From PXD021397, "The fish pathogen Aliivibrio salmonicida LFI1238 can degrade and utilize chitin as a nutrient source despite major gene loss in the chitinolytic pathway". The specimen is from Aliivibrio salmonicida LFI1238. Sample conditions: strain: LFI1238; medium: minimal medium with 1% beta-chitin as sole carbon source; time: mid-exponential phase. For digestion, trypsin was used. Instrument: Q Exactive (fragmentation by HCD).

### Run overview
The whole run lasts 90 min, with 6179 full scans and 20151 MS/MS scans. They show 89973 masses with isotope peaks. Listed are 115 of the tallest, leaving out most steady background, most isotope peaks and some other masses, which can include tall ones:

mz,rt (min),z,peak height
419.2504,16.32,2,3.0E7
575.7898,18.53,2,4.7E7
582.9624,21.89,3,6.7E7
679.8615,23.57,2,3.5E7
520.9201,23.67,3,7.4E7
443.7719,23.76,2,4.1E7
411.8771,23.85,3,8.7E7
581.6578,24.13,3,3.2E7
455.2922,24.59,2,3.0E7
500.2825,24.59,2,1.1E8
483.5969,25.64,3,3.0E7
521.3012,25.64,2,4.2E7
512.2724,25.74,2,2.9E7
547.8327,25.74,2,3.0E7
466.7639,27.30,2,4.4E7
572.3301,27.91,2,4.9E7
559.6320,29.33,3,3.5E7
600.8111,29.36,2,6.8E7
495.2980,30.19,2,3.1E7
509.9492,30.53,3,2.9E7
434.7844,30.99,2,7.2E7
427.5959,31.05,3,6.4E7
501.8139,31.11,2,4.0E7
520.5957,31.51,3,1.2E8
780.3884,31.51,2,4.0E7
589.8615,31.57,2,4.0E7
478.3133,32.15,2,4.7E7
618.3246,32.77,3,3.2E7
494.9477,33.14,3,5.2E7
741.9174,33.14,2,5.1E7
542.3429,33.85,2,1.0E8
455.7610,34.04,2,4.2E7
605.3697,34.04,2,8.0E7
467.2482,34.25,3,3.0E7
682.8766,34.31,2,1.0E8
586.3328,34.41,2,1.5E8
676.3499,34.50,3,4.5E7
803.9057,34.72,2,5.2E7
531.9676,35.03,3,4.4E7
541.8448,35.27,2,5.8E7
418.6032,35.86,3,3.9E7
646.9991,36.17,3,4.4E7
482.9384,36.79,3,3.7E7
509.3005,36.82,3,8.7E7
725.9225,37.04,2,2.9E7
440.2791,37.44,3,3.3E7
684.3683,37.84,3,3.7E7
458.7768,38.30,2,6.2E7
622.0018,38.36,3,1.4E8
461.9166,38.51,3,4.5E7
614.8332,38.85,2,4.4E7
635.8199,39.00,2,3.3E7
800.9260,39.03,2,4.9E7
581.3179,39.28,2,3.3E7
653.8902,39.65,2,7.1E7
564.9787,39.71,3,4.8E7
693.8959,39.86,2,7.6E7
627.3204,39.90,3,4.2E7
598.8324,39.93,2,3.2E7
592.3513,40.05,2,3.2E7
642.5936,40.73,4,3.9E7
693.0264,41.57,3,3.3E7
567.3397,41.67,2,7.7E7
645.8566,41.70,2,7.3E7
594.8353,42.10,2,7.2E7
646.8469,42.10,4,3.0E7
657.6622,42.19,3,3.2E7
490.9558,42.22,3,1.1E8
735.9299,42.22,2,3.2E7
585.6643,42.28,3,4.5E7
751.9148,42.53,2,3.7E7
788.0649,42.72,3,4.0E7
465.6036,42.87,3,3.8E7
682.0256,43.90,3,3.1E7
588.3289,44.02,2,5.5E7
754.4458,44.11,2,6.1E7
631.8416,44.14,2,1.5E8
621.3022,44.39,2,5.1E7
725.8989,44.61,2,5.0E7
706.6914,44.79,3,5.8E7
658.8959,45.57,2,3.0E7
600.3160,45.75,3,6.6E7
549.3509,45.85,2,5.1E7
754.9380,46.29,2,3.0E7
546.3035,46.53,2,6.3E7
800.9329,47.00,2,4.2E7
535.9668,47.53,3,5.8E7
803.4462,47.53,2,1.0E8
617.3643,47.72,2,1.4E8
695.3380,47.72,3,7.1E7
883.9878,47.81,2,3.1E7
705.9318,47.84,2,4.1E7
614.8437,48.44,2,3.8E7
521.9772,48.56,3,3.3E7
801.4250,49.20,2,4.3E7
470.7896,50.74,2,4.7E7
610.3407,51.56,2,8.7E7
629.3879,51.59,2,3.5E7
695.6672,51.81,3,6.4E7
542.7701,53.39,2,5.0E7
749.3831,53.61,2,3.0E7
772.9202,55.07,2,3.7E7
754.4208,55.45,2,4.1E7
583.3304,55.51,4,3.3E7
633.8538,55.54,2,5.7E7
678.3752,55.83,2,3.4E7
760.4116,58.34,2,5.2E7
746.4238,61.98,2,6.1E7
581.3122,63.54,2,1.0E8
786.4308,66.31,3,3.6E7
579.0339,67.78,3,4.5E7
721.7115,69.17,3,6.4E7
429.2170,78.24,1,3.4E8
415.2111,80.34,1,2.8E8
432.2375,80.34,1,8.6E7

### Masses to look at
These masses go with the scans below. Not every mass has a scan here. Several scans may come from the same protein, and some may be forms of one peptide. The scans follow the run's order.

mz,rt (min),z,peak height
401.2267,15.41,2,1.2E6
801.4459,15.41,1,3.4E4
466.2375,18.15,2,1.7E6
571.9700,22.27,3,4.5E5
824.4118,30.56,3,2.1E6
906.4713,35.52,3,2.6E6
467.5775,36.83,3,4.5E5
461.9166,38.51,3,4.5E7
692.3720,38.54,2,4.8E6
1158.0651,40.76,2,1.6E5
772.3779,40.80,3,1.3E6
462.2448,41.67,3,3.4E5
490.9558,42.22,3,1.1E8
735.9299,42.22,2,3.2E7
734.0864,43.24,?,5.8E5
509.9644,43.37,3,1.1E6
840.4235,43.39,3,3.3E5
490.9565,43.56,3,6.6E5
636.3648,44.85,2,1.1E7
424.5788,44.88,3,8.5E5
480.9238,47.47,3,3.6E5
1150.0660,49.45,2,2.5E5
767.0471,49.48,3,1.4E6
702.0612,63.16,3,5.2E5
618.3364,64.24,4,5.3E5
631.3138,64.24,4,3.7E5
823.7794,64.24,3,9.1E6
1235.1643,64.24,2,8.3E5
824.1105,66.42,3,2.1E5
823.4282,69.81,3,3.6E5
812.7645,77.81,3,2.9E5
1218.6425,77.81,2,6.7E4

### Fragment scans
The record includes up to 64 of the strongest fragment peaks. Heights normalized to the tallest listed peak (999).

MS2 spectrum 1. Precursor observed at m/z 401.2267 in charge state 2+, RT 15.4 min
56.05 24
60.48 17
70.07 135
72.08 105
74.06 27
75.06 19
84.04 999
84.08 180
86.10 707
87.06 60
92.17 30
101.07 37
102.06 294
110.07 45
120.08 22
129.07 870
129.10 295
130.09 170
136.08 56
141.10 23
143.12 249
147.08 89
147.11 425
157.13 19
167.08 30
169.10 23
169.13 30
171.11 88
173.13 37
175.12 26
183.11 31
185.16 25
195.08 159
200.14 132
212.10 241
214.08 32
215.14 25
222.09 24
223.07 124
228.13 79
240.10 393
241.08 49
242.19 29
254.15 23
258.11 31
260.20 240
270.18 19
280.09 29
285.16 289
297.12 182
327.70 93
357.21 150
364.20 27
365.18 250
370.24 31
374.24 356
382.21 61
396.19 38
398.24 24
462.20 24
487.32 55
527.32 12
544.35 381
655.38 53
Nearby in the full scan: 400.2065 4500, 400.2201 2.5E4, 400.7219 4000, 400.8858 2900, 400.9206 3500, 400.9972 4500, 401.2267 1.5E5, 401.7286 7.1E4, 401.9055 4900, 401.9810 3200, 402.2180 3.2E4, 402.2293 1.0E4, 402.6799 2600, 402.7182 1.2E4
Possible identities:
* EQGINLK (secure)
From: Chaperone protein DnaK (dnaK, B6EKA1)
Fragment annotation: 84.04 [E-18 immonium]; 84.08 [K-17 immonium]; 86.10 [L/I immonium]; 87.06 [N immonium]; 101.07 [Q immonium]; 102.06 [a1]; 129.10 [y1-18]; 130.09 [y1-17]; 147.11 [y1]; 240.10 [b2-18]; 241.08 [b2-17]; 242.19 [y2-18]; 258.11 [b2]; 260.20 [y2]; 285.16 [internal GIN]; 297.12 [b3-18]; 357.21 [y3-17]; 374.24 [y3]; 398.24 [internal GINL]; 487.32 [y4]; 527.32 [y5-17]; 544.35 [y5]; 655.38 [y6-17]

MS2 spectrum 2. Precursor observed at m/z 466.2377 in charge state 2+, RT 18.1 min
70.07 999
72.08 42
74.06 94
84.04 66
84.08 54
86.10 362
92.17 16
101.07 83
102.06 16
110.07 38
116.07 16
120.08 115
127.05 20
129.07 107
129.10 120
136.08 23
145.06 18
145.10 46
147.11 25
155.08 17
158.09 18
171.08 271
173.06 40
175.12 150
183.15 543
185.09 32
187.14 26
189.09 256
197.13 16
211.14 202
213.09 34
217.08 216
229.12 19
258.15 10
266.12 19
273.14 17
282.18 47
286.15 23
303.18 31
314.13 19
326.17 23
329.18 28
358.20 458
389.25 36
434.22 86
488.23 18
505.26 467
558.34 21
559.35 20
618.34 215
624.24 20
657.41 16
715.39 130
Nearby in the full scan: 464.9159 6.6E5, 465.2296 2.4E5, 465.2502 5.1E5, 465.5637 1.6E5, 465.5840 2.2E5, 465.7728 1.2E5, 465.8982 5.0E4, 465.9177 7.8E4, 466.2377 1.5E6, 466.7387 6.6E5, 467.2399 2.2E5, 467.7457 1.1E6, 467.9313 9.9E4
Possible identities:
* TDPLAMQR (secure)
From: Chaperone protein DnaK (dnaK, B6EKA1)
Fragment annotation: 70.07 [P immonium]; 74.06 [a1]; 84.04 [Q-17 immonium]; 86.10 [L/I immonium]; 101.07 [Q immonium]; 158.09 [y1-17]; 175.12 [y1]; 183.15 [internal PL-28]; 185.09 [internal DP-28]; 189.09 [a2]; 211.14 [internal PL]; 213.09 [internal DP]; 217.08 [b2]; 282.18 [internal PLA]; 286.15 [y2-17]; 303.18 [y2]; 314.13 [b3]; 326.17 [internal DPL]; 358.20 [y6^2]; 434.22 [y3]; 488.23 [y4-17]; 505.26 [y4]; 618.34 [y5]; 715.39 [y6]

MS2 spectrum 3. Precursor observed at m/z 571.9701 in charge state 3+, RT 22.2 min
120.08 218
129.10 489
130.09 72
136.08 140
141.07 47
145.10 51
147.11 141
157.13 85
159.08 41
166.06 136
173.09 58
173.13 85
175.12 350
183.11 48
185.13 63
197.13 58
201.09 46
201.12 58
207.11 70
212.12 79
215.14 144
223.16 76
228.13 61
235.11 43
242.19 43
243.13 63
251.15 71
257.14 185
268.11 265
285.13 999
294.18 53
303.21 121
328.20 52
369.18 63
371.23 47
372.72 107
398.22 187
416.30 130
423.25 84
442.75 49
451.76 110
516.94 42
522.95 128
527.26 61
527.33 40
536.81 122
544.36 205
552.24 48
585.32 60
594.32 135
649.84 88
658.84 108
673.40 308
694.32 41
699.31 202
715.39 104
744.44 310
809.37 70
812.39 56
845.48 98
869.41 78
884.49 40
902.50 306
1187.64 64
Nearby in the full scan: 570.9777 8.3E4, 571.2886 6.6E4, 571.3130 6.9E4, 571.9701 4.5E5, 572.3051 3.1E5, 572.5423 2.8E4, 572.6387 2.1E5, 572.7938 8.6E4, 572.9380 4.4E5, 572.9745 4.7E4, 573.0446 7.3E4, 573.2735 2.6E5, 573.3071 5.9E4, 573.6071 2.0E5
Possible identities:
* EQGINLKTDPLAMQR (uncertain)
From: Chaperone protein DnaK (dnaK, B6EKA1), if the peptide is right
Fragment annotation: 175.12 [y1]; 442.75 [b8^2]; 715.39 [y6]; 884.49 [b8]

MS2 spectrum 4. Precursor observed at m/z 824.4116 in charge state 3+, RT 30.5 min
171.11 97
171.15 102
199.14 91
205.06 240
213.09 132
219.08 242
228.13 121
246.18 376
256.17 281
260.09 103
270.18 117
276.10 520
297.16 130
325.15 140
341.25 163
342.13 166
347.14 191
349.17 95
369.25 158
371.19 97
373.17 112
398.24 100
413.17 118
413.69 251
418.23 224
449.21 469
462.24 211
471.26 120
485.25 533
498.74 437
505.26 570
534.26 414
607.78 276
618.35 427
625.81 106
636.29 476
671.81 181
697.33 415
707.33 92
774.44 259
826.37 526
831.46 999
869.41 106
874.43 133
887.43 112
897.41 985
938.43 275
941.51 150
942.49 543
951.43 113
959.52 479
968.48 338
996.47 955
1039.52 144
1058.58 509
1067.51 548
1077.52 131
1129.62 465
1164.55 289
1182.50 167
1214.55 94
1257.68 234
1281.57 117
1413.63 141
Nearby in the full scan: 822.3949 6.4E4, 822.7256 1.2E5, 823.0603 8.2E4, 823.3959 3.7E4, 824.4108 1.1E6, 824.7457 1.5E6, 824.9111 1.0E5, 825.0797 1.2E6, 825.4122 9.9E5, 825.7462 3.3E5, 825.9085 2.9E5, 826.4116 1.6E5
Possible identities:
* RDVNPDEAVAM(ox)GAAVQGGVLSGDVK (secure)
From: Chaperone protein DnaK (dnaK, B6EKA1)
Fragment annotation: 171.11 [internal AV]; 205.06 [internal M(ox)G]; 213.09 [internal PD]; 219.08 [internal AM(ox)]; 228.13 [internal VQ]; 246.18 [y2]; 260.09 [internal SGD]; 270.18 [internal GVL]; 276.10 [internal AM(ox)G]; 342.13 [internal PDE]; 347.14 [internal AM(ox)GA]; 349.17 [b6^2]; 371.19 [internal EAVA]; 373.17 [internal LSGD]; 413.17 [internal PDEA]; 413.69 [b7^2]; 418.23 [y4]; 449.21 [b8^2]; 471.26 [y10-18^2]; 485.25 [b4]; 498.74 [b9^2]; 505.26 [y5]; 534.26 [b10^2]; 607.78 [b11^2]; 618.35 [y6]; 636.29 [b12^2]; 671.81 [b13^2]; 697.33 [b6]; 707.33 [b14^2]; 774.44 [y8]; 826.37 [b7]; 831.46 [y9]; 869.41 [a8]; 897.41 [b8]; 941.51 [y10-18]; 942.49 [y10-17]; 959.52 [y10]; 968.48 [a9]; 996.47 [b9]; 1039.52 [a10]; 1058.58 [y11]; 1067.51 [b10]; 1129.62 [y12]; 1214.55 [b11]; 1257.68 [y14]; 1413.63 [b14]
Likely interfering peptide: VVGLVEDPDTYPM(ox)AK (2+), giving 199.14 [b2]; 256.17 [b3]; 369.25 [b4]; 462.24 [y4]; 938.43 [y8]; 1182.50 [y10]; 1281.57 [y11]

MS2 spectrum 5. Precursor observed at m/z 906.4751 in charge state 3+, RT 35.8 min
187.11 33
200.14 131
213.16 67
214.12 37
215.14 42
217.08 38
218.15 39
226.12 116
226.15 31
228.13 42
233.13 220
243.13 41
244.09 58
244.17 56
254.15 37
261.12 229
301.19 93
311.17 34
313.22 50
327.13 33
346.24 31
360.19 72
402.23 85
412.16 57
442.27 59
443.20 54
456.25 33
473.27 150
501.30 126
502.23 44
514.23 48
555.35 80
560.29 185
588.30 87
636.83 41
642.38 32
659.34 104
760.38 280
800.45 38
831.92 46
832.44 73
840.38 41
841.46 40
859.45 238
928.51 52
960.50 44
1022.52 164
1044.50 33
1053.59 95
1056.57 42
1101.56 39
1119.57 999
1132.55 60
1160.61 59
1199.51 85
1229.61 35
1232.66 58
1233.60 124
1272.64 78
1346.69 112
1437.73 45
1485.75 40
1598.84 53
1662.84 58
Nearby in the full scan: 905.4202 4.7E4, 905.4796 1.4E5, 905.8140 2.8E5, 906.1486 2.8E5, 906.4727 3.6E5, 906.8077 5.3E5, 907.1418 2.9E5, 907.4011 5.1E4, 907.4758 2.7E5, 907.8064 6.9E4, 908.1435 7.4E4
Possible identities:
* AKIELSSAQQTDVNLPYVTADATGPK (secure)
From: Chaperone protein DnaK (dnaK, B6EKA1)
Fragment annotation: 200.14 [b2]; 214.12 [internal VN]; 215.14 [internal IE-28]; 217.08 [internal TD]; 226.15 [y2-18]; 228.13 [y5-18^2]; 233.13 [internal PY-28]; 243.13 [internal IE]; 244.17 [y2]; 261.12 [internal PY]; 301.19 [y3]; 313.22 [b3]; 360.19 [internal PYV]; 402.23 [y4]; 442.27 [b4]; 456.25 [y5-17]; 473.27 [y5]; 555.35 [b5]; 560.29 [y11^2]; 588.30 [y6]; 636.83 [b12^2]; 642.38 [b6]; 659.34 [y7]; 760.38 [y8]; 800.45 [b8]; 859.45 [y9]; 928.51 [b9]; 1022.52 [y10]; 1056.57 [b10]; 1101.56 [y11-18]; 1119.57 [y11]; 1232.66 [y12]; 1272.64 [b12]; 1346.69 [y13]; 1485.75 [b14]; 1598.84 [b15]

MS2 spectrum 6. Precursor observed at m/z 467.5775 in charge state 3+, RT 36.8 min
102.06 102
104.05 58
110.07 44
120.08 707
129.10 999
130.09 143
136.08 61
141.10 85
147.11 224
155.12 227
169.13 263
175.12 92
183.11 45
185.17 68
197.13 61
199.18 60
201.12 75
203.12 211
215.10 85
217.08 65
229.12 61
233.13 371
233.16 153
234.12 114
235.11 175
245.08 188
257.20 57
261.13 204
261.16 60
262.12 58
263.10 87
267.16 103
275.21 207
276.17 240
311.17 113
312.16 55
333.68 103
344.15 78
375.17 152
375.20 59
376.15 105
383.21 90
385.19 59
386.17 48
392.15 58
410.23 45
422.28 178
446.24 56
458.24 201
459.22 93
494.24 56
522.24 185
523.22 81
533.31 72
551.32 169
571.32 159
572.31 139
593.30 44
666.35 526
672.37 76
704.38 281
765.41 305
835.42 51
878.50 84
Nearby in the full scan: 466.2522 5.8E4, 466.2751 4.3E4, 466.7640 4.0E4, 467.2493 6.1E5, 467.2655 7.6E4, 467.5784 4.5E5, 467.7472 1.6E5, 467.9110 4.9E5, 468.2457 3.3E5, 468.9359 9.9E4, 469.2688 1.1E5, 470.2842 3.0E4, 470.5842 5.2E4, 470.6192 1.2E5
Possible identities:
* M(ox)IN(deam)FLVDEFKK (favoured)
* M(ox)INFLVDEFKK with an M+1 precursor (outside chance)
The 1 Da shift has two readings: isotope or deamidation.
From: Chaperone protein DnaK (dnaK, B6EKA1)
Fragment annotation (first sequence): 102.06 [E immonium]; 104.05 [M immonium]; 120.08 [F immonium]; 129.10 [y1-18]; 130.09 [y1-17]; 147.11 [y1]; 197.13 [b2-64]; 233.13 [a2]; 257.20 [y2-18]; 261.13 [b2]; 267.16 [y4-18^2]; 275.21 [y2]; 312.16 [b3-64]; 333.68 [y5^2]; 344.15 [internal VDE]; 376.15 [b3]; 383.21 [y6^2]; 392.15 [internal DEF]; 422.28 [y3]; 446.24 [parent-64^3]; 523.22 [b4]; 533.31 [y4-18]; 551.32 [y4]; 572.31 [b5-64]; 666.35 [y5]; 765.41 [y6]; 878.50 [y7]

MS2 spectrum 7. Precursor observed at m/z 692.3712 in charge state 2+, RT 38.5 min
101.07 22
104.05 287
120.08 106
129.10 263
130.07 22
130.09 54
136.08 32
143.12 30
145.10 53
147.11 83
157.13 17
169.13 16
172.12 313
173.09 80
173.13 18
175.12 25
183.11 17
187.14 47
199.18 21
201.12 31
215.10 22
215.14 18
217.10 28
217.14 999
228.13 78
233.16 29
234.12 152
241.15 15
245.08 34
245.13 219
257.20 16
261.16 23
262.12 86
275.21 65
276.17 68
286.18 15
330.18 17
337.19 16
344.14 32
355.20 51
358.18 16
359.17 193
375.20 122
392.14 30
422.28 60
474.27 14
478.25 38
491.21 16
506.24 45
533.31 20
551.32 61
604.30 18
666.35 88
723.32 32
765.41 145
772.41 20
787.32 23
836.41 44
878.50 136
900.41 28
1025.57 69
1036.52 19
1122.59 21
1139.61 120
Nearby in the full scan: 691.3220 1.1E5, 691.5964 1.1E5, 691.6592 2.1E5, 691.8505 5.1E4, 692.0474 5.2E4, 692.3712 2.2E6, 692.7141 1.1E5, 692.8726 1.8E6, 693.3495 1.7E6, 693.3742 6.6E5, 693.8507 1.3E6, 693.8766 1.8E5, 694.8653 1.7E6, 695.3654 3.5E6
Possible identities:
* MINFLVDEFKK (secure)
From: Chaperone protein DnaK (dnaK, B6EKA1)
Fragment annotation: 104.05 [M immonium]; 120.08 [F immonium]; 129.10 [y1-18]; 130.09 [y1-17]; 147.11 [y1]; 215.10 [internal VD]; 217.14 [a2]; 228.13 [internal IN]; 233.16 [internal FL-28]; 234.12 [internal NF-28]; 245.08 [internal DE]; 245.13 [b2]; 257.20 [y2-18]; 261.16 [internal FL]; 262.12 [internal NF]; 275.21 [y2]; 276.17 [internal FK]; 344.14 [internal VDE]; 359.17 [b3]; 375.20 [internal INF]; 392.14 [internal DEF]; 422.28 [y3]; 474.27 [internal NFLV]; 478.25 [a4]; 491.21 [internal VDEF]; 506.24 [b4]; 533.31 [y4-18]; 551.32 [y4]; 666.35 [y5]; 765.41 [y6]; 878.50 [y7]; 1025.57 [y8]; 1122.59 [y9-17]; 1139.61 [y9]

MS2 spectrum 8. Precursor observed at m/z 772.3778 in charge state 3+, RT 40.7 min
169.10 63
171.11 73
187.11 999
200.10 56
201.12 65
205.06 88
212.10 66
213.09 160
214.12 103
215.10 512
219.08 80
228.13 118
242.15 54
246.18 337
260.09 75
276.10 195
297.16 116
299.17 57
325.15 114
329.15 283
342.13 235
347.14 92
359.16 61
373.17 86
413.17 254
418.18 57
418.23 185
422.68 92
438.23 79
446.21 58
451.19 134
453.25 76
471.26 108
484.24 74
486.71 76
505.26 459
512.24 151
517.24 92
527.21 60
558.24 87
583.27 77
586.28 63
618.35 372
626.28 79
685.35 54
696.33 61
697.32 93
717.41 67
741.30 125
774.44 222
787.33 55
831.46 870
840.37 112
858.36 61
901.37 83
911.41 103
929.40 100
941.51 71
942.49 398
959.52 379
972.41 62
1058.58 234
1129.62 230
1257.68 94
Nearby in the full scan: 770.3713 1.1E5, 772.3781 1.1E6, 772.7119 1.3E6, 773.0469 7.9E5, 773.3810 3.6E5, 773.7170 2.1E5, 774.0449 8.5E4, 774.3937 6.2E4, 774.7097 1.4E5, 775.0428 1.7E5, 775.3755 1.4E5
Against scan 4, this peptide measures about 156.10 Da lighter. Shared peaks include scan 4's y5, y6, y8, y9, y10, y11, y12 and y14. Shifted by that mass: scan 4's b4 to 329.15 (b3 here), b8 to 741.30 (b7 here), b9 to 840.37 (b8 here), b10 to 911.41 (b9 here).
Possible identities:
* DVNPDEAVAM(ox)GAAVQGGVLSGDVK (secure)
From: Chaperone protein DnaK (dnaK, B6EKA1)
Fragment annotation: 171.11 [internal AV]; 187.11 [a2]; 200.10 [internal GAA]; 201.12 [internal LS]; 205.06 [internal M(ox)G]; 212.10 [internal NP]; 213.09 [internal PD]; 214.12 [internal VN]; 215.10 [b2]; 219.08 [internal AM(ox)]; 228.13 [internal VQ]; 242.15 [internal AVA]; 246.18 [y2]; 260.09 [internal SGD]; 276.10 [internal AM(ox)G]; 299.17 [internal AVQ]; 329.15 [b3]; 342.13 [internal PDE]; 347.14 [internal AM(ox)GA]; 359.16 [internal SGDV]; 373.17 [internal LSGD]; 413.17 [internal PDEA]; 418.23 [y4]; 471.26 [y10-18^2]; 505.26 [y5]; 512.24 [internal PDEAV]; 583.27 [internal PDEAVA]; 618.35 [y6]; 717.41 [y7]; 741.30 [b7]; 774.44 [y8]; 831.46 [y9]; 840.37 [b8]; 911.41 [b9]; 941.51 [y10-18]; 942.49 [y10-17]; 959.52 [y10]; 1058.58 [y11]; 1129.62 [y12]; 1257.68 [y14]

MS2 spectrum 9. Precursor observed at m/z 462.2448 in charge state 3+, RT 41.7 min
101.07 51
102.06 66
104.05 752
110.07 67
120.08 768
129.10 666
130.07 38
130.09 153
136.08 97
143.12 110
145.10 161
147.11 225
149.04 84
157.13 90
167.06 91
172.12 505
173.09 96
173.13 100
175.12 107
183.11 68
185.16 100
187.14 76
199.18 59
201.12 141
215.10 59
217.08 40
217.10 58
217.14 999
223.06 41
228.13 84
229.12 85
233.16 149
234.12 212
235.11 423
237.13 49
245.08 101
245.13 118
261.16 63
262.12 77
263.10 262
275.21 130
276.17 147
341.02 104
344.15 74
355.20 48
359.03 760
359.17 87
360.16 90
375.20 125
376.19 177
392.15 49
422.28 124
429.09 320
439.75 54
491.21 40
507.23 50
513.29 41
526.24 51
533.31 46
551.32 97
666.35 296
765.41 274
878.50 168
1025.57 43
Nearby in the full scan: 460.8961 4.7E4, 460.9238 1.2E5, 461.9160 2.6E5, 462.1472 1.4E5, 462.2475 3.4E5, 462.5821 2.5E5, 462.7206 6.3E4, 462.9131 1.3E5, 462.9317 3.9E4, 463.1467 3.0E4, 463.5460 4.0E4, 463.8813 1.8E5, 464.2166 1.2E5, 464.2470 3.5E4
Against scan 7, the neutral mass is about 0.98 Da heavier. Shared peaks include scan 7's y1, y2, y3, y4, y5, y6, y7 and y8. Moved by the same mass: scan 7's b3 to 360.16, b4 to 507.23.
Possible identities:
* MIN(deam)FLVDEFKK (secure)
From: Chaperone protein DnaK (dnaK, B6EKA1)
Fragment annotation: 102.06 [E immonium]; 104.05 [M immonium]; 120.08 [F immonium]; 129.10 [y1-18]; 130.09 [y1-17]; 147.11 [y1]; 201.12 [internal IN(deam)-28]; 215.10 [internal VD]; 217.08 [internal DE-28]; 217.14 [a2]; 229.12 [internal IN(deam)]; 233.16 [internal FL-28]; 235.11 [internal N(deam)F-28]; 245.08 [internal DE]; 245.13 [b2]; 261.16 [internal FL]; 263.10 [internal N(deam)F]; 275.21 [y2]; 276.17 [internal FK]; 344.15 [internal VDE]; 360.16 [b3]; 376.19 [internal IN(deam)F]; 392.15 [internal DEF]; 422.28 [y3]; 439.75 [y7^2]; 491.21 [internal VDEF]; 507.23 [b4]; 513.29 [y8^2]; 533.31 [y4-18]; 551.32 [y4]; 666.35 [y5]; 765.41 [y6]; 878.50 [y7]; 1025.57 [y8]

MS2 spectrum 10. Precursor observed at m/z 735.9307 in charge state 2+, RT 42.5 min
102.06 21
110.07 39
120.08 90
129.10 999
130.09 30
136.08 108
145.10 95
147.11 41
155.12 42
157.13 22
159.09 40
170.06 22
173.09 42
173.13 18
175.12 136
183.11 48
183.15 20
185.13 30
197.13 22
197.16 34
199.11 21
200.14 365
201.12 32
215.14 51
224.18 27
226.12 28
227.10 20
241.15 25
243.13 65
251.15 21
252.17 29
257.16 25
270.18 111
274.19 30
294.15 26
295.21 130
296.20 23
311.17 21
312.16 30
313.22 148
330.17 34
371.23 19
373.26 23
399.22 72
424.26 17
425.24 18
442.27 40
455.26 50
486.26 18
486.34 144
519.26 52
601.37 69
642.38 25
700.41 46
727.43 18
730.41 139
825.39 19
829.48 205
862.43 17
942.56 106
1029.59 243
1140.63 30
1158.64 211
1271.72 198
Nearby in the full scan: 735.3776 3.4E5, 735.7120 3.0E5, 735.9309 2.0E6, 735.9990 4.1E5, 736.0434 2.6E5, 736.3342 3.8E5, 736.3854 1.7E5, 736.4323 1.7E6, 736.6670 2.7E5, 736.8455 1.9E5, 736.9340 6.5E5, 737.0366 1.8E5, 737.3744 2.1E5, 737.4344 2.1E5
Possible identities:
* AKLESLVEDLVVR (secure)
From: Chaperone protein DnaK (dnaK, B6EKA1)
Fragment annotation: 102.06 [E immonium]; 173.13 [internal SL-28]; 175.12 [y1]; 183.11 [b2-17]; 200.14 [b2]; 201.12 [internal SL]; 215.14 [internal LE-28]; 243.13 [internal LE]; 257.16 [y2-17]; 274.19 [y2]; 295.21 [b3-18]; 296.20 [b3-17]; 312.16 [internal LES-18]; 313.22 [b3]; 330.17 [internal LES]; 371.23 [b7^2]; 373.26 [y3]; 424.26 [b4-18]; 425.24 [b4-17]; 442.27 [b4]; 486.34 [y4]; 601.37 [y5]; 642.38 [b6]; 700.41 [y12^2]; 730.41 [y6]; 829.48 [y7]; 942.56 [y8]; 1029.59 [y9]; 1140.63 [y10-18]; 1158.64 [y10]; 1271.72 [y11]

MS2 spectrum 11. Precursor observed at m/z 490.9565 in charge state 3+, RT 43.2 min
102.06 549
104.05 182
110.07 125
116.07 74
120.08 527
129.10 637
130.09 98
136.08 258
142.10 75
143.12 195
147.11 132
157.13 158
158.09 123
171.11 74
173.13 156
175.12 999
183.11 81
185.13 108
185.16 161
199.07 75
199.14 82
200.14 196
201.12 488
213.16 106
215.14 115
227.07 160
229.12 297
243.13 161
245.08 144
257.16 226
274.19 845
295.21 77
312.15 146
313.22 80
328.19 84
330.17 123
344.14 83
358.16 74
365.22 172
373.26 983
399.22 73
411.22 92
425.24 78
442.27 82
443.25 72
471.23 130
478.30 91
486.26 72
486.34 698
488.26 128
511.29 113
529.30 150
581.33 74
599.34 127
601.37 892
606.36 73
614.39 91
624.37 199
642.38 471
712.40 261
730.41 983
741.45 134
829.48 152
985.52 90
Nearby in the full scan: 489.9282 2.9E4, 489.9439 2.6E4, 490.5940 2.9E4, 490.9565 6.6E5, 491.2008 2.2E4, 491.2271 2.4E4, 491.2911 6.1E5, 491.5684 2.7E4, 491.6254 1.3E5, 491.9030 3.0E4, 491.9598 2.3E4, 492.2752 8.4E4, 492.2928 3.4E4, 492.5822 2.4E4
The same neutral mass as scan 10, at another charge. Recurring here: that scan's b6, y1, y2, y3, y4, y5, y6 and y7.
Possible identities:
* AKLESLVEDLVVR (secure)
From: Chaperone protein DnaK (dnaK, B6EKA1)
Fragment annotation: 102.06 [E immonium]; 158.09 [y1-17]; 173.13 [internal SL-28]; 175.12 [y1]; 183.11 [b2-17]; 185.16 [internal LV-28]; 199.14 [internal VV]; 200.14 [b2]; 201.12 [internal SL]; 213.16 [internal LV]; 215.14 [internal LE-28]; 227.07 [internal ED-18]; 229.12 [internal VE]; 243.13 [internal LE]; 245.08 [internal ED]; 257.16 [y2-17]; 274.19 [y2]; 295.21 [b3-18]; 312.15 [internal LES-18]; 313.22 [b3]; 328.19 [internal DLV]; 330.17 [internal LES]; 344.14 [internal VED]; 358.16 [internal EDL]; 373.26 [y3]; 425.24 [b4-17]; 442.27 [b4]; 443.25 [internal LESL]; 486.34 [y4]; 511.29 [b5-18]; 529.30 [b5]; 599.34 [b11^2]; 601.37 [y5]; 614.39 [a6]; 624.37 [b6-18]; 642.38 [b6]; 712.40 [y6-18]; 730.41 [y6]; 741.45 [b7]; 829.48 [y7]; 985.52 [b9]

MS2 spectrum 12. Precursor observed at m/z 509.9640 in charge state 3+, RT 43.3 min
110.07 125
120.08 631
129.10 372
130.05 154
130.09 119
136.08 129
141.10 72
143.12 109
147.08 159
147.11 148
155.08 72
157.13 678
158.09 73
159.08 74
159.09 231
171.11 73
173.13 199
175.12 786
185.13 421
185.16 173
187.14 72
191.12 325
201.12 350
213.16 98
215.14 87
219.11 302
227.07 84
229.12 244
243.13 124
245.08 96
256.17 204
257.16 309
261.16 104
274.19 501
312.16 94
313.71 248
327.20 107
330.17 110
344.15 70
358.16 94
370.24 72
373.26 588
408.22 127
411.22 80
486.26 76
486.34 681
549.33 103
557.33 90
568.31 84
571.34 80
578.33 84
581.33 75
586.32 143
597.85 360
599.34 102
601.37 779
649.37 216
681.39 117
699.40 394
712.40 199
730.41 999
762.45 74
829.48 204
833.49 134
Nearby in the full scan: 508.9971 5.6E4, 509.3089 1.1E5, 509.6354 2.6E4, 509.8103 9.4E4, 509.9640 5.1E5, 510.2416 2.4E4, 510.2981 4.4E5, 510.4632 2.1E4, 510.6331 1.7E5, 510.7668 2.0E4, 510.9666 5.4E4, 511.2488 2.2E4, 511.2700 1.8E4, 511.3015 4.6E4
Against scan 11, this peptide measures about 57.02 Da heavier. Recurring here: that scan's y1, y2, y3, y4, y5, y6 and y7. Moved by the same mass: that scan's b2 to 257.16, b3 to 370.24, b5 to 586.32, b6 to 699.40.
Possible identities:
* (cam)-AKLESLVEDLVVR (uncertain)
* AK(cam)LESLVEDLVVR (outside chance)
The site of the modification is ambiguous.
From: Chaperone protein DnaK (dnaK, B6EKA1), if the peptide is right
Fragment annotation (first sequence): 120.08 [b2-18^2]; 158.09 [y1-17]; 173.13 [internal SL-28]; 175.12 [y1]; 185.16 [internal LV-28]; 201.12 [internal SL]; 213.16 [internal LV]; 215.14 [internal LE-28]; 227.07 [internal ED-18]; 229.12 [internal VE]; 243.13 [internal LE]; 245.08 [internal ED]; 257.16 [b2]; 274.19 [y2]; 312.16 [internal LES-18]; 330.17 [internal LES]; 344.15 [internal VED]; 358.16 [internal EDL]; 370.24 [b3]; 373.26 [y3]; 486.34 [y4]; 568.31 [b5-18]; 586.32 [b5]; 601.37 [y5]; 681.39 [b6-18]; 699.40 [b6]; 712.40 [y6-18]; 730.41 [y6]; 829.48 [y7]

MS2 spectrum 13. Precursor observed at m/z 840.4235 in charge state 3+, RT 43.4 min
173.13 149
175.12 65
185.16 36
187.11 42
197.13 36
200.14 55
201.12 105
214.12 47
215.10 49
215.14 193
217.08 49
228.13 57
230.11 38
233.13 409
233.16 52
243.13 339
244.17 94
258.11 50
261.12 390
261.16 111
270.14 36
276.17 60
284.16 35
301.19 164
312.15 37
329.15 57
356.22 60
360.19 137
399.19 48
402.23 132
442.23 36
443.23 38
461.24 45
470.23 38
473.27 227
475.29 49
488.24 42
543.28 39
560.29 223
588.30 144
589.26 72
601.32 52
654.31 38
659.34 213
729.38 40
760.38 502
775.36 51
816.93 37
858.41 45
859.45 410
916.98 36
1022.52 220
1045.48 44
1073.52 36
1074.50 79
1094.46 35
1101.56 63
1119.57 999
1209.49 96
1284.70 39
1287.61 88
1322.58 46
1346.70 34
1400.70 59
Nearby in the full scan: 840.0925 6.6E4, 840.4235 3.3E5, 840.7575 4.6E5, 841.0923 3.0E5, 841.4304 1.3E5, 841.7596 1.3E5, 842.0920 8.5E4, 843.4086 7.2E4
Against scan 5, this peptide measures about 198.15 Da lighter. Shared peaks include scan 5's y6, y7, y8, y9, y10, y11, y11^2 and y13. Shifted by that mass: that scan's b10 to 858.41 (b8 here), b12 to 1074.50 (b10 here), b14 to 1287.61 (b12 here), b15 to 1400.70 (b13 here).
Possible identities:
* IELSSAQQ(deam)TDVNLPYVTADATGPK (probable)
* IELSSAQ(deam)QTDVNLPYVTADATGPK (outside chance)
The site of the modification is ambiguous.
From: Chaperone protein DnaK (dnaK, B6EKA1)
Fragment annotation (first sequence): 173.13 [internal LS-28]; 187.11 [internal DV-28]; 201.12 [internal LS]; 214.12 [internal VN]; 215.10 [internal DV]; 215.14 [a2]; 217.08 [internal TD]; 228.13 [y5-18^2]; 230.11 [internal ATG]; 233.13 [internal PY-28]; 243.13 [b2]; 244.17 [y2]; 258.11 [internal QQ(deam)]; 261.12 [internal PY]; 284.16 [y3-17]; 301.19 [y3]; 329.15 [internal AQQ(deam)]; 356.22 [b3]; 360.19 [internal PYV]; 402.23 [y4]; 442.23 [internal DVNL]; 461.24 [internal PYVT]; 473.27 [y5]; 560.29 [y11^2]; 588.30 [y6]; 601.32 [b6]; 659.34 [y7]; 729.38 [b7]; 760.38 [y8]; 858.41 [b8]; 859.45 [y9]; 1022.52 [y10]; 1073.52 [y21-18^2]; 1074.50 [b10]; 1101.56 [y11-18]; 1119.57 [y11]; 1287.61 [b12]; 1346.70 [y13]; 1400.70 [b13]

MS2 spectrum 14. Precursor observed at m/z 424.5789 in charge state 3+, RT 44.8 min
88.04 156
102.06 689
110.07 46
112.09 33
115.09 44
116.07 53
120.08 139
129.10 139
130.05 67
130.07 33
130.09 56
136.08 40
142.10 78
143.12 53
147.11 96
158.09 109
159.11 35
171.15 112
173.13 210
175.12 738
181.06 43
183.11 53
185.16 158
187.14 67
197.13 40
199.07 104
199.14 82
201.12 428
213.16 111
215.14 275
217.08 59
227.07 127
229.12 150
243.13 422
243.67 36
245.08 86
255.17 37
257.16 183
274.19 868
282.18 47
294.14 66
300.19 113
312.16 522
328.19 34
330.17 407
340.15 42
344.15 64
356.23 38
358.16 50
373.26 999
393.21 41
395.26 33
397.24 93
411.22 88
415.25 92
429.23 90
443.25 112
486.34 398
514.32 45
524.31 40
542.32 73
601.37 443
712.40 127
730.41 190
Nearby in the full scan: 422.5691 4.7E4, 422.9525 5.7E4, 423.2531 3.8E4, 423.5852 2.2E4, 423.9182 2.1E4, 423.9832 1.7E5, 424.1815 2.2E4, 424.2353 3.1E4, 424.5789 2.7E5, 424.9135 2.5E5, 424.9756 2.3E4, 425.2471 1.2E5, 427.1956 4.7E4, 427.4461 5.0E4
Compared with scan 10, the neutral mass is about 199.13 Da lighter. The peaks in common include that scan's y1, y2, y3, y4, y5 and y6. Shifted by that mass: scan 10's b4 to 243.13 (b2 here), b6 to 443.25 (b4 here).
Possible identities:
* LESLVEDLVVR (secure)
From: Chaperone protein DnaK (dnaK, B6EKA1)
Fragment annotation: 88.04 [D immonium]; 102.06 [E immonium]; 112.09 [R-17 immonium]; 158.09 [y1-17]; 171.15 [internal VV-28]; 173.13 [internal SL-28]; 175.12 [y1]; 183.11 [internal SL-18]; 185.16 [internal LV-28]; 199.07 [internal ES-18]; 199.14 [internal VV]; 201.12 [internal SL]; 213.16 [internal LV]; 215.14 [a2]; 217.08 [internal ES]; 227.07 [internal ED-18]; 229.12 [internal VE]; 243.13 [b2]; 243.67 [y4^2]; 245.08 [internal ED]; 257.16 [y2-17]; 274.19 [y2]; 282.18 [internal SLV-18]; 300.19 [internal SLV]; 312.16 [b3-18]; 328.19 [internal DLV]; 330.17 [b3]; 340.15 [internal EDL-18]; 344.15 [internal VED]; 356.23 [y3-17]; 358.16 [internal EDL]; 373.26 [y3]; 415.25 [a4]; 429.23 [internal ESLV]; 443.25 [b4]; 486.34 [y4]; 514.32 [a5]; 524.31 [b5-18]; 542.32 [b5]; 601.37 [y5]; 712.40 [y6-18]; 730.41 [y6]

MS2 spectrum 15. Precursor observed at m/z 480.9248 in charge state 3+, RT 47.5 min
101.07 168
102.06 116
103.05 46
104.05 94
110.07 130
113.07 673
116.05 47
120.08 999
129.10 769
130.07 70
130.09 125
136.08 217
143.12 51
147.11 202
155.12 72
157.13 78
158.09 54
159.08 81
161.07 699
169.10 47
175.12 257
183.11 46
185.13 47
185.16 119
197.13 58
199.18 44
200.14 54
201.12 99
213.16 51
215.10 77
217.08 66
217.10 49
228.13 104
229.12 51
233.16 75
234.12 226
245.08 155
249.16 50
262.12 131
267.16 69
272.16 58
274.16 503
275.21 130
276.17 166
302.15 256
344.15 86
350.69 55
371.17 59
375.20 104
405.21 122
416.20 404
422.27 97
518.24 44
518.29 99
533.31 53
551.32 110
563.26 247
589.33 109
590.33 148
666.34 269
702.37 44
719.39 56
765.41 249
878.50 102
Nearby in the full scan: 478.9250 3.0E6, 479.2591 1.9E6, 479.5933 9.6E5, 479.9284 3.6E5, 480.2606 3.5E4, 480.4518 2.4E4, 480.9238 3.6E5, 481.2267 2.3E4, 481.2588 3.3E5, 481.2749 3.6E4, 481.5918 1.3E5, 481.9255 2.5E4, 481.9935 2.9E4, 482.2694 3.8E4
Against scan 7, the neutral mass is about 57.02 Da heavier. The peaks in common include scan 7's y1, y2, y3, y4, y5, y6 and y7. Shifted by that mass: scan 7's b2 to 302.15, b3 to 416.20, b4 to 563.26.
Possible identities:
* (cam)-MINFLVDEFKK (favoured)
From: Chaperone protein DnaK (dnaK, B6EKA1), if the peptide is right
Fragment annotation: 102.06 [E immonium]; 104.05 [M immonium]; 120.08 [F immonium]; 129.10 [y1-18]; 130.09 [y1-17]; 147.11 [y1]; 161.07 [a1]; 185.16 [internal LV-28]; 200.14 [internal IN-28]; 213.16 [internal LV]; 215.10 [internal VD]; 217.08 [internal DE-28]; 228.13 [internal IN]; 234.12 [internal NF-28]; 245.08 [internal DE]; 262.12 [internal NF]; 267.16 [y4-18^2]; 274.16 [a2]; 275.21 [y2]; 276.17 [internal FK]; 302.15 [b2]; 344.15 [internal VDE]; 375.20 [internal INF]; 405.21 [internal EFK]; 416.20 [b3]; 422.27 [y3]; 533.31 [y4-18]; 551.32 [y4]; 563.26 [b4]; 666.34 [y5]; 765.41 [y6]; 878.50 [y7]

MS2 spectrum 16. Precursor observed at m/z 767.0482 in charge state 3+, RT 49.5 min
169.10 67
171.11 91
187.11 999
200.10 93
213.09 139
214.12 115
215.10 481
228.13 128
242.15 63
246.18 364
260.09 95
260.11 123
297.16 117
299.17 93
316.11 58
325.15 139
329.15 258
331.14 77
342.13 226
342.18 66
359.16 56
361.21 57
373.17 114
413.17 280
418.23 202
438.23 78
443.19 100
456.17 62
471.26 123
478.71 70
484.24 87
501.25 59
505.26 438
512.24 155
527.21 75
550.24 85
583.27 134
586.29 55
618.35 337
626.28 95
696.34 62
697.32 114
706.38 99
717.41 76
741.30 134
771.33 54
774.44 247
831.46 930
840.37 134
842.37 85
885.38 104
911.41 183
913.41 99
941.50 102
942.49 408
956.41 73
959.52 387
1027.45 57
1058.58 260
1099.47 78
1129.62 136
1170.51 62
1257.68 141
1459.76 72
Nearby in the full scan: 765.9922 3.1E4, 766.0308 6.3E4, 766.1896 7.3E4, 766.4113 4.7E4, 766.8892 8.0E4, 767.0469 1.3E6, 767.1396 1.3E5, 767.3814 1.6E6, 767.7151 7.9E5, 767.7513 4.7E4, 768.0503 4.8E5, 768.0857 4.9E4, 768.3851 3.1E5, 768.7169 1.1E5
Against scan 8, this peptide measures about 15.99 Da lighter. Shared peaks include that scan's y6, y7, y8, y9, y10, y11, y12 and y14.
Possible identities:
* DVNPDEAVAMGAAVQGGVLSGDVK (secure)
From: Chaperone protein DnaK (dnaK, B6EKA1)
Fragment annotation: 171.11 [internal AV]; 187.11 [a2]; 200.10 [internal GAA]; 213.09 [internal PD]; 214.12 [internal VN]; 215.10 [b2]; 228.13 [internal VQ]; 242.15 [internal AVA]; 246.18 [y2]; 260.09 [internal SGD]; 260.11 [internal AMG]; 299.17 [internal AVQ]; 316.11 [internal DEA]; 329.15 [b3]; 331.14 [internal AMGA]; 342.13 [internal PDE]; 342.18 [internal VQGG]; 359.16 [internal SGDV]; 361.21 [y3]; 373.17 [internal LSGD]; 413.17 [internal PDEA]; 418.23 [y4]; 456.17 [internal NPDE]; 471.26 [y10-18^2]; 505.26 [y5]; 512.24 [internal PDEAV]; 583.27 [internal PDEAVA]; 618.35 [y6]; 717.41 [y7]; 741.30 [b7]; 774.44 [y8]; 831.46 [y9]; 840.37 [b8]; 911.41 [b9]; 941.50 [y10-18]; 942.49 [y10-17]; 959.52 [y10]; 1058.58 [y11]; 1099.47 [b11]; 1129.62 [y12]; 1170.51 [b12]; 1257.68 [y14]; 1459.76 [y16]

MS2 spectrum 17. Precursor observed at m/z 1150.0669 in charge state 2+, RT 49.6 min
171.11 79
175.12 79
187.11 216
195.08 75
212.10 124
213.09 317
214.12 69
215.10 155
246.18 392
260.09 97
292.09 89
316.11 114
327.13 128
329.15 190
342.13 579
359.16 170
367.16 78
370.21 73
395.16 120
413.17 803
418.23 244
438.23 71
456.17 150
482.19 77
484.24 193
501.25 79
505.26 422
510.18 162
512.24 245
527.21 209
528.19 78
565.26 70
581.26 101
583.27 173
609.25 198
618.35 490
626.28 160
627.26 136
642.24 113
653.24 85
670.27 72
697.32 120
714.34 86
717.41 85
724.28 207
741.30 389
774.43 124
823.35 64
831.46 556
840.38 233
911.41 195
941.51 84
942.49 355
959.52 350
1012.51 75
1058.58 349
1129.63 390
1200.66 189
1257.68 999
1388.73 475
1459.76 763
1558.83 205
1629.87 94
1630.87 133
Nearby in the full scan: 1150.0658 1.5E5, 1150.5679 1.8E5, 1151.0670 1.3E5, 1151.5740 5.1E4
Same neutral mass as scan 16, in a different charge state and at about the same time. Recurring here: scan 16's y7, y8, y9, y10, y11, y12, y14 and y16.
Possible identities:
* DVNPDEAVAMGAAVQGGVLSGDVK (secure)
From: Chaperone protein DnaK (dnaK, B6EKA1)
Fragment annotation: 171.11 [internal AV]; 187.11 [a2]; 212.10 [internal NP]; 213.09 [internal PD]; 214.12 [internal VN]; 215.10 [b2]; 246.18 [y2]; 260.09 [internal SGD]; 316.11 [internal DEA]; 327.13 [internal NPD]; 329.15 [b3]; 342.13 [internal PDE]; 359.16 [internal SGDV]; 370.21 [internal AAVQ]; 413.17 [internal PDEA]; 418.23 [y4]; 456.17 [internal NPDE]; 505.26 [y5]; 512.24 [internal PDEAV]; 583.27 [internal PDEAVA]; 618.35 [y6]; 653.24 [b6-17]; 670.27 [b6]; 717.41 [y7]; 724.28 [b7-17]; 741.30 [b7]; 774.43 [y8]; 823.35 [b8-17]; 831.46 [y9]; 840.38 [b8]; 911.41 [b9]; 941.51 [y10-18]; 942.49 [y10-17]; 959.52 [y10]; 1058.58 [y11]; 1129.63 [y12]; 1200.66 [y13]; 1257.68 [y14]; 1388.73 [y15]; 1459.76 [y16]; 1558.83 [y17]; 1629.87 [y18]; 1630.87 [y18 iso1]

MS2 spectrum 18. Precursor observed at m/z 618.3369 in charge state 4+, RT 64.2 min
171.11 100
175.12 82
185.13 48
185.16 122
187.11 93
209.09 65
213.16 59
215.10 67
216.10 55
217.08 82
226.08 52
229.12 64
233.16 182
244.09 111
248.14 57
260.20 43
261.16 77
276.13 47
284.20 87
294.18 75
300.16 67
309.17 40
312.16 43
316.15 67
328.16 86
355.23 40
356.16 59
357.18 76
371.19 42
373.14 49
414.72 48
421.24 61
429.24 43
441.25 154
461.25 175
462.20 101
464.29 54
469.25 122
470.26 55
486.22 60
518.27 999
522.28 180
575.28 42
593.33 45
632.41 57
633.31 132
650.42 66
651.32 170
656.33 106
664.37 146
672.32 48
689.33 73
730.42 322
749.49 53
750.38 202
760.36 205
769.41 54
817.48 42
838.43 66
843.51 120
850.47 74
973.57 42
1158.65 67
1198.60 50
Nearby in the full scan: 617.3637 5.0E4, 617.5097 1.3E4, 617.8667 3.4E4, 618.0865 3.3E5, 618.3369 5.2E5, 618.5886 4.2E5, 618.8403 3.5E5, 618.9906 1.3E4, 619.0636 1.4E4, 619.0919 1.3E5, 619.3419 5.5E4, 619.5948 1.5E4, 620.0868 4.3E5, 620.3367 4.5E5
Possible identities:
* VALADADLSVNEITDVILVGGQTR with an M+1 precursor (secure)
From: Chaperone protein DnaK (dnaK, B6EKA1)
Fragment annotation: 171.11 [b2]; 175.12 [y1]; 284.20 [b3]; 300.16 [internal LAD]; 309.17 [y6^2]; 316.15 [internal DLS]; 355.23 [b4]; 357.18 [internal NEI]; 371.19 [internal ALAD]; 373.14 [internal ADAD]; 429.24 [internal ITDV]; 461.25 [y4]; 470.26 [b5]; 518.27 [y5]; 656.33 [b7]; 730.42 [y7]; 769.41 [b8]; 838.43 [b9-18]; 843.51 [y8]; 1158.65 [y11]; 1198.60 [b12]

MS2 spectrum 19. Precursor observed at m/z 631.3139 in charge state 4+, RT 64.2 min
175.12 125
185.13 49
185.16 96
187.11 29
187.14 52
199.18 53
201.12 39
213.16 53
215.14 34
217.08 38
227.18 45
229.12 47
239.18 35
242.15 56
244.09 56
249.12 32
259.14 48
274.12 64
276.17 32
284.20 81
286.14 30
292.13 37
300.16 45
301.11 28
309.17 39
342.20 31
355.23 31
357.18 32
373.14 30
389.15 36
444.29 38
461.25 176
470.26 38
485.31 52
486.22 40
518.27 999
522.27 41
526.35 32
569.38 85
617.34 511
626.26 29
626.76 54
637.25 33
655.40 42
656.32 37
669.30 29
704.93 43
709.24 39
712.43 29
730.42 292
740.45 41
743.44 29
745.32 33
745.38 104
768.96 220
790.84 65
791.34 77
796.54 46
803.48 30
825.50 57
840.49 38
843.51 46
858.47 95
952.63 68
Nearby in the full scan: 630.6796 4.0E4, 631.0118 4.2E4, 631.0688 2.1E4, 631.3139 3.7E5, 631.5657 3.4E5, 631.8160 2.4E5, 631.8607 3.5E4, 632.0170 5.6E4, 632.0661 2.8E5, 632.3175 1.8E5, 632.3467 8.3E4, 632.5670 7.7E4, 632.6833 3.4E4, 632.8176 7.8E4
Possible identities:
* VALADADLSVNEITDVILVGGQTR plus an iron(III) ion in place of three protons (+52.911 Da), site not determined (uncertain)
From: Chaperone protein DnaK (dnaK, B6EKA1), if the peptide is right
Fragment annotation: 175.12 [y1]; 185.13 [internal AL]; 185.16 [internal VI-28]; 187.11 [internal SV]; 187.14 [internal IT-28]; 199.18 [internal IL-28]; 201.12 [internal LS]; 213.16 [internal VI]; 215.14 [internal IT]; 217.08 [internal TD]; 227.18 [internal IL]; 244.09 [internal NE]; 259.14 [y2-17]; 276.17 [y2]; 284.20 [b3]; 300.16 [internal LAD]; 309.17 [y6^2]; 355.23 [b4]; 357.18 [internal NEI]; 461.25 [y4]; 470.26 [b5]; 518.27 [y5]; 617.34 [y6]; 709.24 [b7]; 730.42 [y7]; 825.50 [y8-18]; 843.51 [y8]

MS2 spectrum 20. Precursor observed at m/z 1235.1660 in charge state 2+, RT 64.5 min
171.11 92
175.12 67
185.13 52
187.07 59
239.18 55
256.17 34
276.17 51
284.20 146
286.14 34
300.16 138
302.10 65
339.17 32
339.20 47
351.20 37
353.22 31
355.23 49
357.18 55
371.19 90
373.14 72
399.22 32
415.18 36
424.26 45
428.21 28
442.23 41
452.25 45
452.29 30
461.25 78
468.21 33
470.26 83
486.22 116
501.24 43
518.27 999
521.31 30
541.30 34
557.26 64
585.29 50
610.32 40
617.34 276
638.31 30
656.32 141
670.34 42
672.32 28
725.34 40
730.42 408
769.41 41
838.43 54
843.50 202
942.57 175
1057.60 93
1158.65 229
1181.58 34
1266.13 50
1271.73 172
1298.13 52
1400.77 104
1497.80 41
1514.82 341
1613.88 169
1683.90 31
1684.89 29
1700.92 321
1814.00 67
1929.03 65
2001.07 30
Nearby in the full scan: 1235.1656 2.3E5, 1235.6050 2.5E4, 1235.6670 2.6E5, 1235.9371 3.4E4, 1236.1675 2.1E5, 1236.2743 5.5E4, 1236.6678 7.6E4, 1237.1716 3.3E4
Possible identities:
* VALADADLSVNEITDVILVGGQTR (secure)
From: Chaperone protein DnaK (dnaK, B6EKA1)
Fragment annotation: 171.11 [b2]; 175.12 [y1]; 185.13 [internal AL]; 187.07 [internal AD]; 256.17 [internal ALA]; 276.17 [y2]; 284.20 [b3]; 300.16 [internal LAD]; 302.10 [internal DAD]; 339.17 [internal NEI-18]; 355.23 [b4]; 357.18 [internal NEI]; 371.19 [internal ALAD]; 373.14 [internal ADAD]; 415.18 [internal DADL]; 452.25 [b5-18]; 461.25 [y4]; 470.26 [b5]; 501.24 [y5-17]; 518.27 [y5]; 541.30 [b6]; 617.34 [y6]; 638.31 [b7-18]; 656.32 [b7]; 730.42 [y7]; 769.41 [b8]; 838.43 [b9-18]; 843.50 [y8]; 942.57 [y9]; 1057.60 [y10]; 1158.65 [y11]; 1271.73 [y12]; 1400.77 [y13]; 1497.80 [y14-17]; 1514.82 [y14]; 1613.88 [y15]; 1683.90 [y16-17]; 1700.92 [y16]; 1814.00 [y17]; 1929.03 [y18]

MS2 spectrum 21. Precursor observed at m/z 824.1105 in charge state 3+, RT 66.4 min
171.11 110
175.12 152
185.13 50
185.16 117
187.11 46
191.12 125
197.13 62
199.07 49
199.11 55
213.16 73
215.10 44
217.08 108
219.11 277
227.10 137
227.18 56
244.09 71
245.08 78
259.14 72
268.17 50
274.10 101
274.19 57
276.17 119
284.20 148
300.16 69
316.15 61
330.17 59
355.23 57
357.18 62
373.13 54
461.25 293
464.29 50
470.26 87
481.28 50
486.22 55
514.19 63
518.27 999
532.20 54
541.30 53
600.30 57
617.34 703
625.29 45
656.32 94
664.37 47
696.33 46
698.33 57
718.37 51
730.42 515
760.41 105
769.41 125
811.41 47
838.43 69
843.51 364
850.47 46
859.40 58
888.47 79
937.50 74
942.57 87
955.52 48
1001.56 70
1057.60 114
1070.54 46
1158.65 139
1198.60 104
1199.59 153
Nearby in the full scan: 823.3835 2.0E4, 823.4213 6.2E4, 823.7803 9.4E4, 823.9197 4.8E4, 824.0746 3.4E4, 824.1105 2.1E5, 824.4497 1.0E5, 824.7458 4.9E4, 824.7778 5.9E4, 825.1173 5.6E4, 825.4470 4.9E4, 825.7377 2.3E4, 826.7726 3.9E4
Possible identities:
* VALADADLSVNEITDVILVGGQTR with an M+1 precursor (uncertain)
* VALADADLSVN(deam)EITDVILVGGQTR (outside chance)
The 1 Da shift has two readings: isotope or deamidation.
From: Chaperone protein DnaK (dnaK, B6EKA1)
Fragment annotation (first sequence): 171.11 [b2]; 175.12 [y1]; 185.13 [internal AL]; 185.16 [internal VI-28]; 187.11 [internal SV]; 199.07 [internal TD-18]; 213.16 [internal VI]; 215.10 [internal DV]; 217.08 [internal TD]; 227.18 [internal IL]; 244.09 [internal NE]; 259.14 [y2-17]; 276.17 [y2]; 284.20 [b3]; 300.16 [internal LAD]; 316.15 [internal DLS]; 330.17 [internal ITD]; 355.23 [b4]; 357.18 [internal NEI]; 373.13 [internal ADAD]; 461.25 [y4]; 470.26 [b5]; 518.27 [y5]; 541.30 [b6]; 600.30 [y6-17]; 617.34 [y6]; 656.32 [b7]; 730.42 [y7]; 769.41 [b8]; 838.43 [b9-18]; 843.51 [y8]; 937.50 [b10-18]; 942.57 [y9]; 955.52 [b10]; 1057.60 [y10]; 1158.65 [y11]; 1198.60 [b12]

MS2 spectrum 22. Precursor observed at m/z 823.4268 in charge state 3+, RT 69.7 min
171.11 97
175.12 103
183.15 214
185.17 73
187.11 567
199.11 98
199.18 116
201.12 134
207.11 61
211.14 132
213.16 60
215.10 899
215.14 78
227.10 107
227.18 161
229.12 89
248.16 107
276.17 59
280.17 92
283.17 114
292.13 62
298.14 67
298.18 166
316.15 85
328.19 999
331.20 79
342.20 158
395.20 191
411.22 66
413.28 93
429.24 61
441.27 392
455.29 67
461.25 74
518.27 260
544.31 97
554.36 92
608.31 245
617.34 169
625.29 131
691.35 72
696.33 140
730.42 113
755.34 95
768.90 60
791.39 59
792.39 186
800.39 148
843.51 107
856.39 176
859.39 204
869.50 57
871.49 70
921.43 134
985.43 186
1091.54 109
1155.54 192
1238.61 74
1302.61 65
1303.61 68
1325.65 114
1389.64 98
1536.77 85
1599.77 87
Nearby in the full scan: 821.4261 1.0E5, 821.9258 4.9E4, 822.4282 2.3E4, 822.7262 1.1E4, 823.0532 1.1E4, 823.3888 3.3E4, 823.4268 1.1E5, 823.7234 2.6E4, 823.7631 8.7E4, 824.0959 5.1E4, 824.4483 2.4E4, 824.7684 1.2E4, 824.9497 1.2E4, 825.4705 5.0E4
Possible identities:
* DVLLLDVTPLSFGIETM(ox)GGVM(ox)TK (secure)
From: Chaperone protein DnaK (dnaK, B6EKA1)
Fragment annotation: 171.11 [internal GI]; 183.15 [internal PL-28]; 185.17 [internal VL-28]; 187.11 [a2]; 199.11 [internal TP]; 199.18 [internal LL-28]; 201.12 [internal VT]; 211.14 [internal PL]; 213.16 [internal VL]; 215.10 [b2]; 227.18 [internal LL]; 229.12 [internal LD]; 248.16 [y2]; 280.17 [internal VTP-18]; 292.13 [internal SFG]; 298.14 [internal DVT-18]; 298.18 [internal VTP]; 316.15 [internal DVT]; 328.19 [b3]; 331.20 [y3-64]; 342.20 [internal LLD]; 395.20 [y3]; 413.28 [a4]; 429.24 [internal LDVT]; 441.27 [b4]; 455.29 [internal LLLD]; 544.31 [y6-64]; 554.36 [b5]; 608.31 [y6]; 691.35 [y7-64]; 755.34 [y7]; 791.39 [y15-18^2]; 792.39 [y8-64]; 800.39 [y15^2]; 856.39 [y8]; 869.50 [b8]; 921.43 [y9-64]; 985.43 [y9]; 1091.54 [y11-64]; 1155.54 [y11]; 1238.61 [y12-64]; 1302.61 [y12]; 1303.61 [y12 iso1]; 1325.65 [y13-64]; 1389.64 [y13]; 1599.77 [y15]

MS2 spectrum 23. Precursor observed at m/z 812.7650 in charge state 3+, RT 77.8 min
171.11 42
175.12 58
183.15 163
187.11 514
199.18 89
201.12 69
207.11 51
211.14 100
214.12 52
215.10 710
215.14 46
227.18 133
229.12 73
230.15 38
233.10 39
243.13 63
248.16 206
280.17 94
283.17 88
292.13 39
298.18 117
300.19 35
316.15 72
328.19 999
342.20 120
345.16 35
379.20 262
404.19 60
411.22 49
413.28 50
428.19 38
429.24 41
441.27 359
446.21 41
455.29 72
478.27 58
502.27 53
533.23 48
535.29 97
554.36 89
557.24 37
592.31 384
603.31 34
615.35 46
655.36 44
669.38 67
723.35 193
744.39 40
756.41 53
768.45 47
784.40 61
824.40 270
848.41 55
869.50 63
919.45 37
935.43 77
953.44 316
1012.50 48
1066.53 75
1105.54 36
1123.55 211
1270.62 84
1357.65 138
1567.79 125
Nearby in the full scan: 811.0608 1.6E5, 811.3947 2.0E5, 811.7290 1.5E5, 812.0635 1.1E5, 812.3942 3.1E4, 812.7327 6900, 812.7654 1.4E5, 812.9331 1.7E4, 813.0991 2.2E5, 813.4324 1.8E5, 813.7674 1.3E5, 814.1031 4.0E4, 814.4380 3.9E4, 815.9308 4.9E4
Compared with scan 22, this peptide measures about 31.99 Da lighter. Recurring here: that scan's b2, b3, b4, b5, b8 and y2. Shifted by that mass: that scan's y7 to 723.35, y8 to 824.40, y9 to 953.44, y11 to 1123.55, y12 to 1270.62.
Possible identities:
* DVLLLDVTPLSFGIETMGGVMTK (secure)
From: Chaperone protein DnaK (dnaK, B6EKA1)
Fragment annotation: 171.11 [internal GI]; 183.15 [internal PL-28]; 187.11 [a2]; 199.18 [internal LL-28]; 201.12 [internal VT]; 211.14 [internal PL]; 214.12 [internal GGV]; 215.10 [b2]; 215.14 [internal IE-28]; 227.18 [internal LL]; 229.12 [internal LD]; 230.15 [y2-18]; 233.10 [internal TM]; 243.13 [internal IE]; 248.16 [y2]; 280.17 [internal VTP-18]; 292.13 [internal SFG]; 298.18 [internal VTP]; 300.19 [a3]; 316.15 [internal DVT]; 328.19 [b3]; 342.20 [internal LLD]; 345.16 [internal MGGV]; 379.20 [y3]; 404.19 [y8-17^2]; 413.28 [a4]; 429.24 [internal LDVT]; 441.27 [b4]; 455.29 [internal LLLD]; 478.27 [y4]; 502.27 [internal PLSFG]; 535.29 [y5]; 554.36 [b5]; 592.31 [y6]; 615.35 [internal PLSFGI]; 669.38 [b6]; 723.35 [y7]; 768.45 [b7]; 784.40 [y15^2]; 824.40 [y8]; 869.50 [b8]; 935.43 [y9-18]; 953.44 [y9]; 1066.53 [y10]; 1105.54 [y11-18]; 1123.55 [y11]; 1270.62 [y12]; 1357.65 [y13]; 1567.79 [y15]

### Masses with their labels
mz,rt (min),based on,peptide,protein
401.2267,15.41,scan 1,EQGINLK,dnaK
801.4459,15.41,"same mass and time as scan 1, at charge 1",EQGINLK,dnaK
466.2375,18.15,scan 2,TDPLAMQR,dnaK
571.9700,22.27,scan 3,EQGINLKTDPLAMQR (only a guess),"dnaK, if the peptide is right"
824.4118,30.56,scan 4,RDVNPDEAVAM(ox)GAAVQGGVLSGDVK,dnaK
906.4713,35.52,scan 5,AKIELSSAQQTDVNLPYVTADATGPK,dnaK
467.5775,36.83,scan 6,M(ox)IN(deam)FLVDEFKK (uncertain),dnaK
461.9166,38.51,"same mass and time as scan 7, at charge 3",MINFLVDEFKK,dnaK
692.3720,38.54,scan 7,MINFLVDEFKK,dnaK
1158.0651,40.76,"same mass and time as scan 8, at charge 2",DVNPDEAVAM(ox)GAAVQGGVLSGDVK,dnaK
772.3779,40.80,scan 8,DVNPDEAVAM(ox)GAAVQGGVLSGDVK,dnaK
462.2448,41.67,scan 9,MIN(deam)FLVDEFKK,dnaK
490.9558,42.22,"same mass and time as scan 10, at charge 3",AKLESLVEDLVVR,dnaK
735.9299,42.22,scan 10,AKLESLVEDLVVR,dnaK
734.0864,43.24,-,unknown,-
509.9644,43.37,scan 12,(cam)-AKLESLVEDLVVR (uncertain),"dnaK, if the peptide is right"
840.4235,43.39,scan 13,IELSSAQQ(deam)TDVNLPYVTADATGPK (site uncertain),dnaK
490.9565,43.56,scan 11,AKLESLVEDLVVR,dnaK
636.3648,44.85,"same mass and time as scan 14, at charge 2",LESLVEDLVVR,dnaK
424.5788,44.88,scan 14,LESLVEDLVVR,dnaK
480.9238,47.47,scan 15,(cam)-MINFLVDEFKK (uncertain),"dnaK, if the peptide is right"
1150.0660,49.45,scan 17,DVNPDEAVAMGAAVQGGVLSGDVK,dnaK
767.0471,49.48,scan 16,DVNPDEAVAMGAAVQGGVLSGDVK,dnaK
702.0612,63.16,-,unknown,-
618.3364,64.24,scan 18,VALADADLSVNEITDVILVGGQTR with an M+1 precursor,dnaK
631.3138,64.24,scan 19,VALADADLSVNEITDVILVGGQTR + an iron(III) ion in place of three protons (+52.911 Da) (site open) (only a guess),"dnaK, if the peptide is right"
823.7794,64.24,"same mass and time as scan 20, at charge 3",VALADADLSVNEITDVILVGGQTR,dnaK
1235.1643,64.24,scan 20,VALADADLSVNEITDVILVGGQTR,dnaK
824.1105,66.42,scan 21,VALADADLSVNEITDVILVGGQTR with an M+1 precursor (uncertain),dnaK
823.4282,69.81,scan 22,DVLLLDVTPLSFGIETM(ox)GGVM(ox)TK,dnaK
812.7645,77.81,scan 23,DVLLLDVTPLSFGIETMGGVMTK,dnaK
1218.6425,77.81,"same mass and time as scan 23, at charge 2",DVLLLDVTPLSFGIETMGGVMTK,dnaK

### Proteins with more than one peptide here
- Scans 1, 2, 4, 5, 6, 7, 8, 9, 10, 11, 13, 14, 16, 17, 18, 20, 21, 22 and 23: 11 peptides of Chaperone protein DnaK (dnaK, B6EKA1). These scans cover residues 235-260, 268-293, 302-314, 321-344 and 362-409 of its 633 residues. Scans 3, 12, 15 and 19 may belong here too.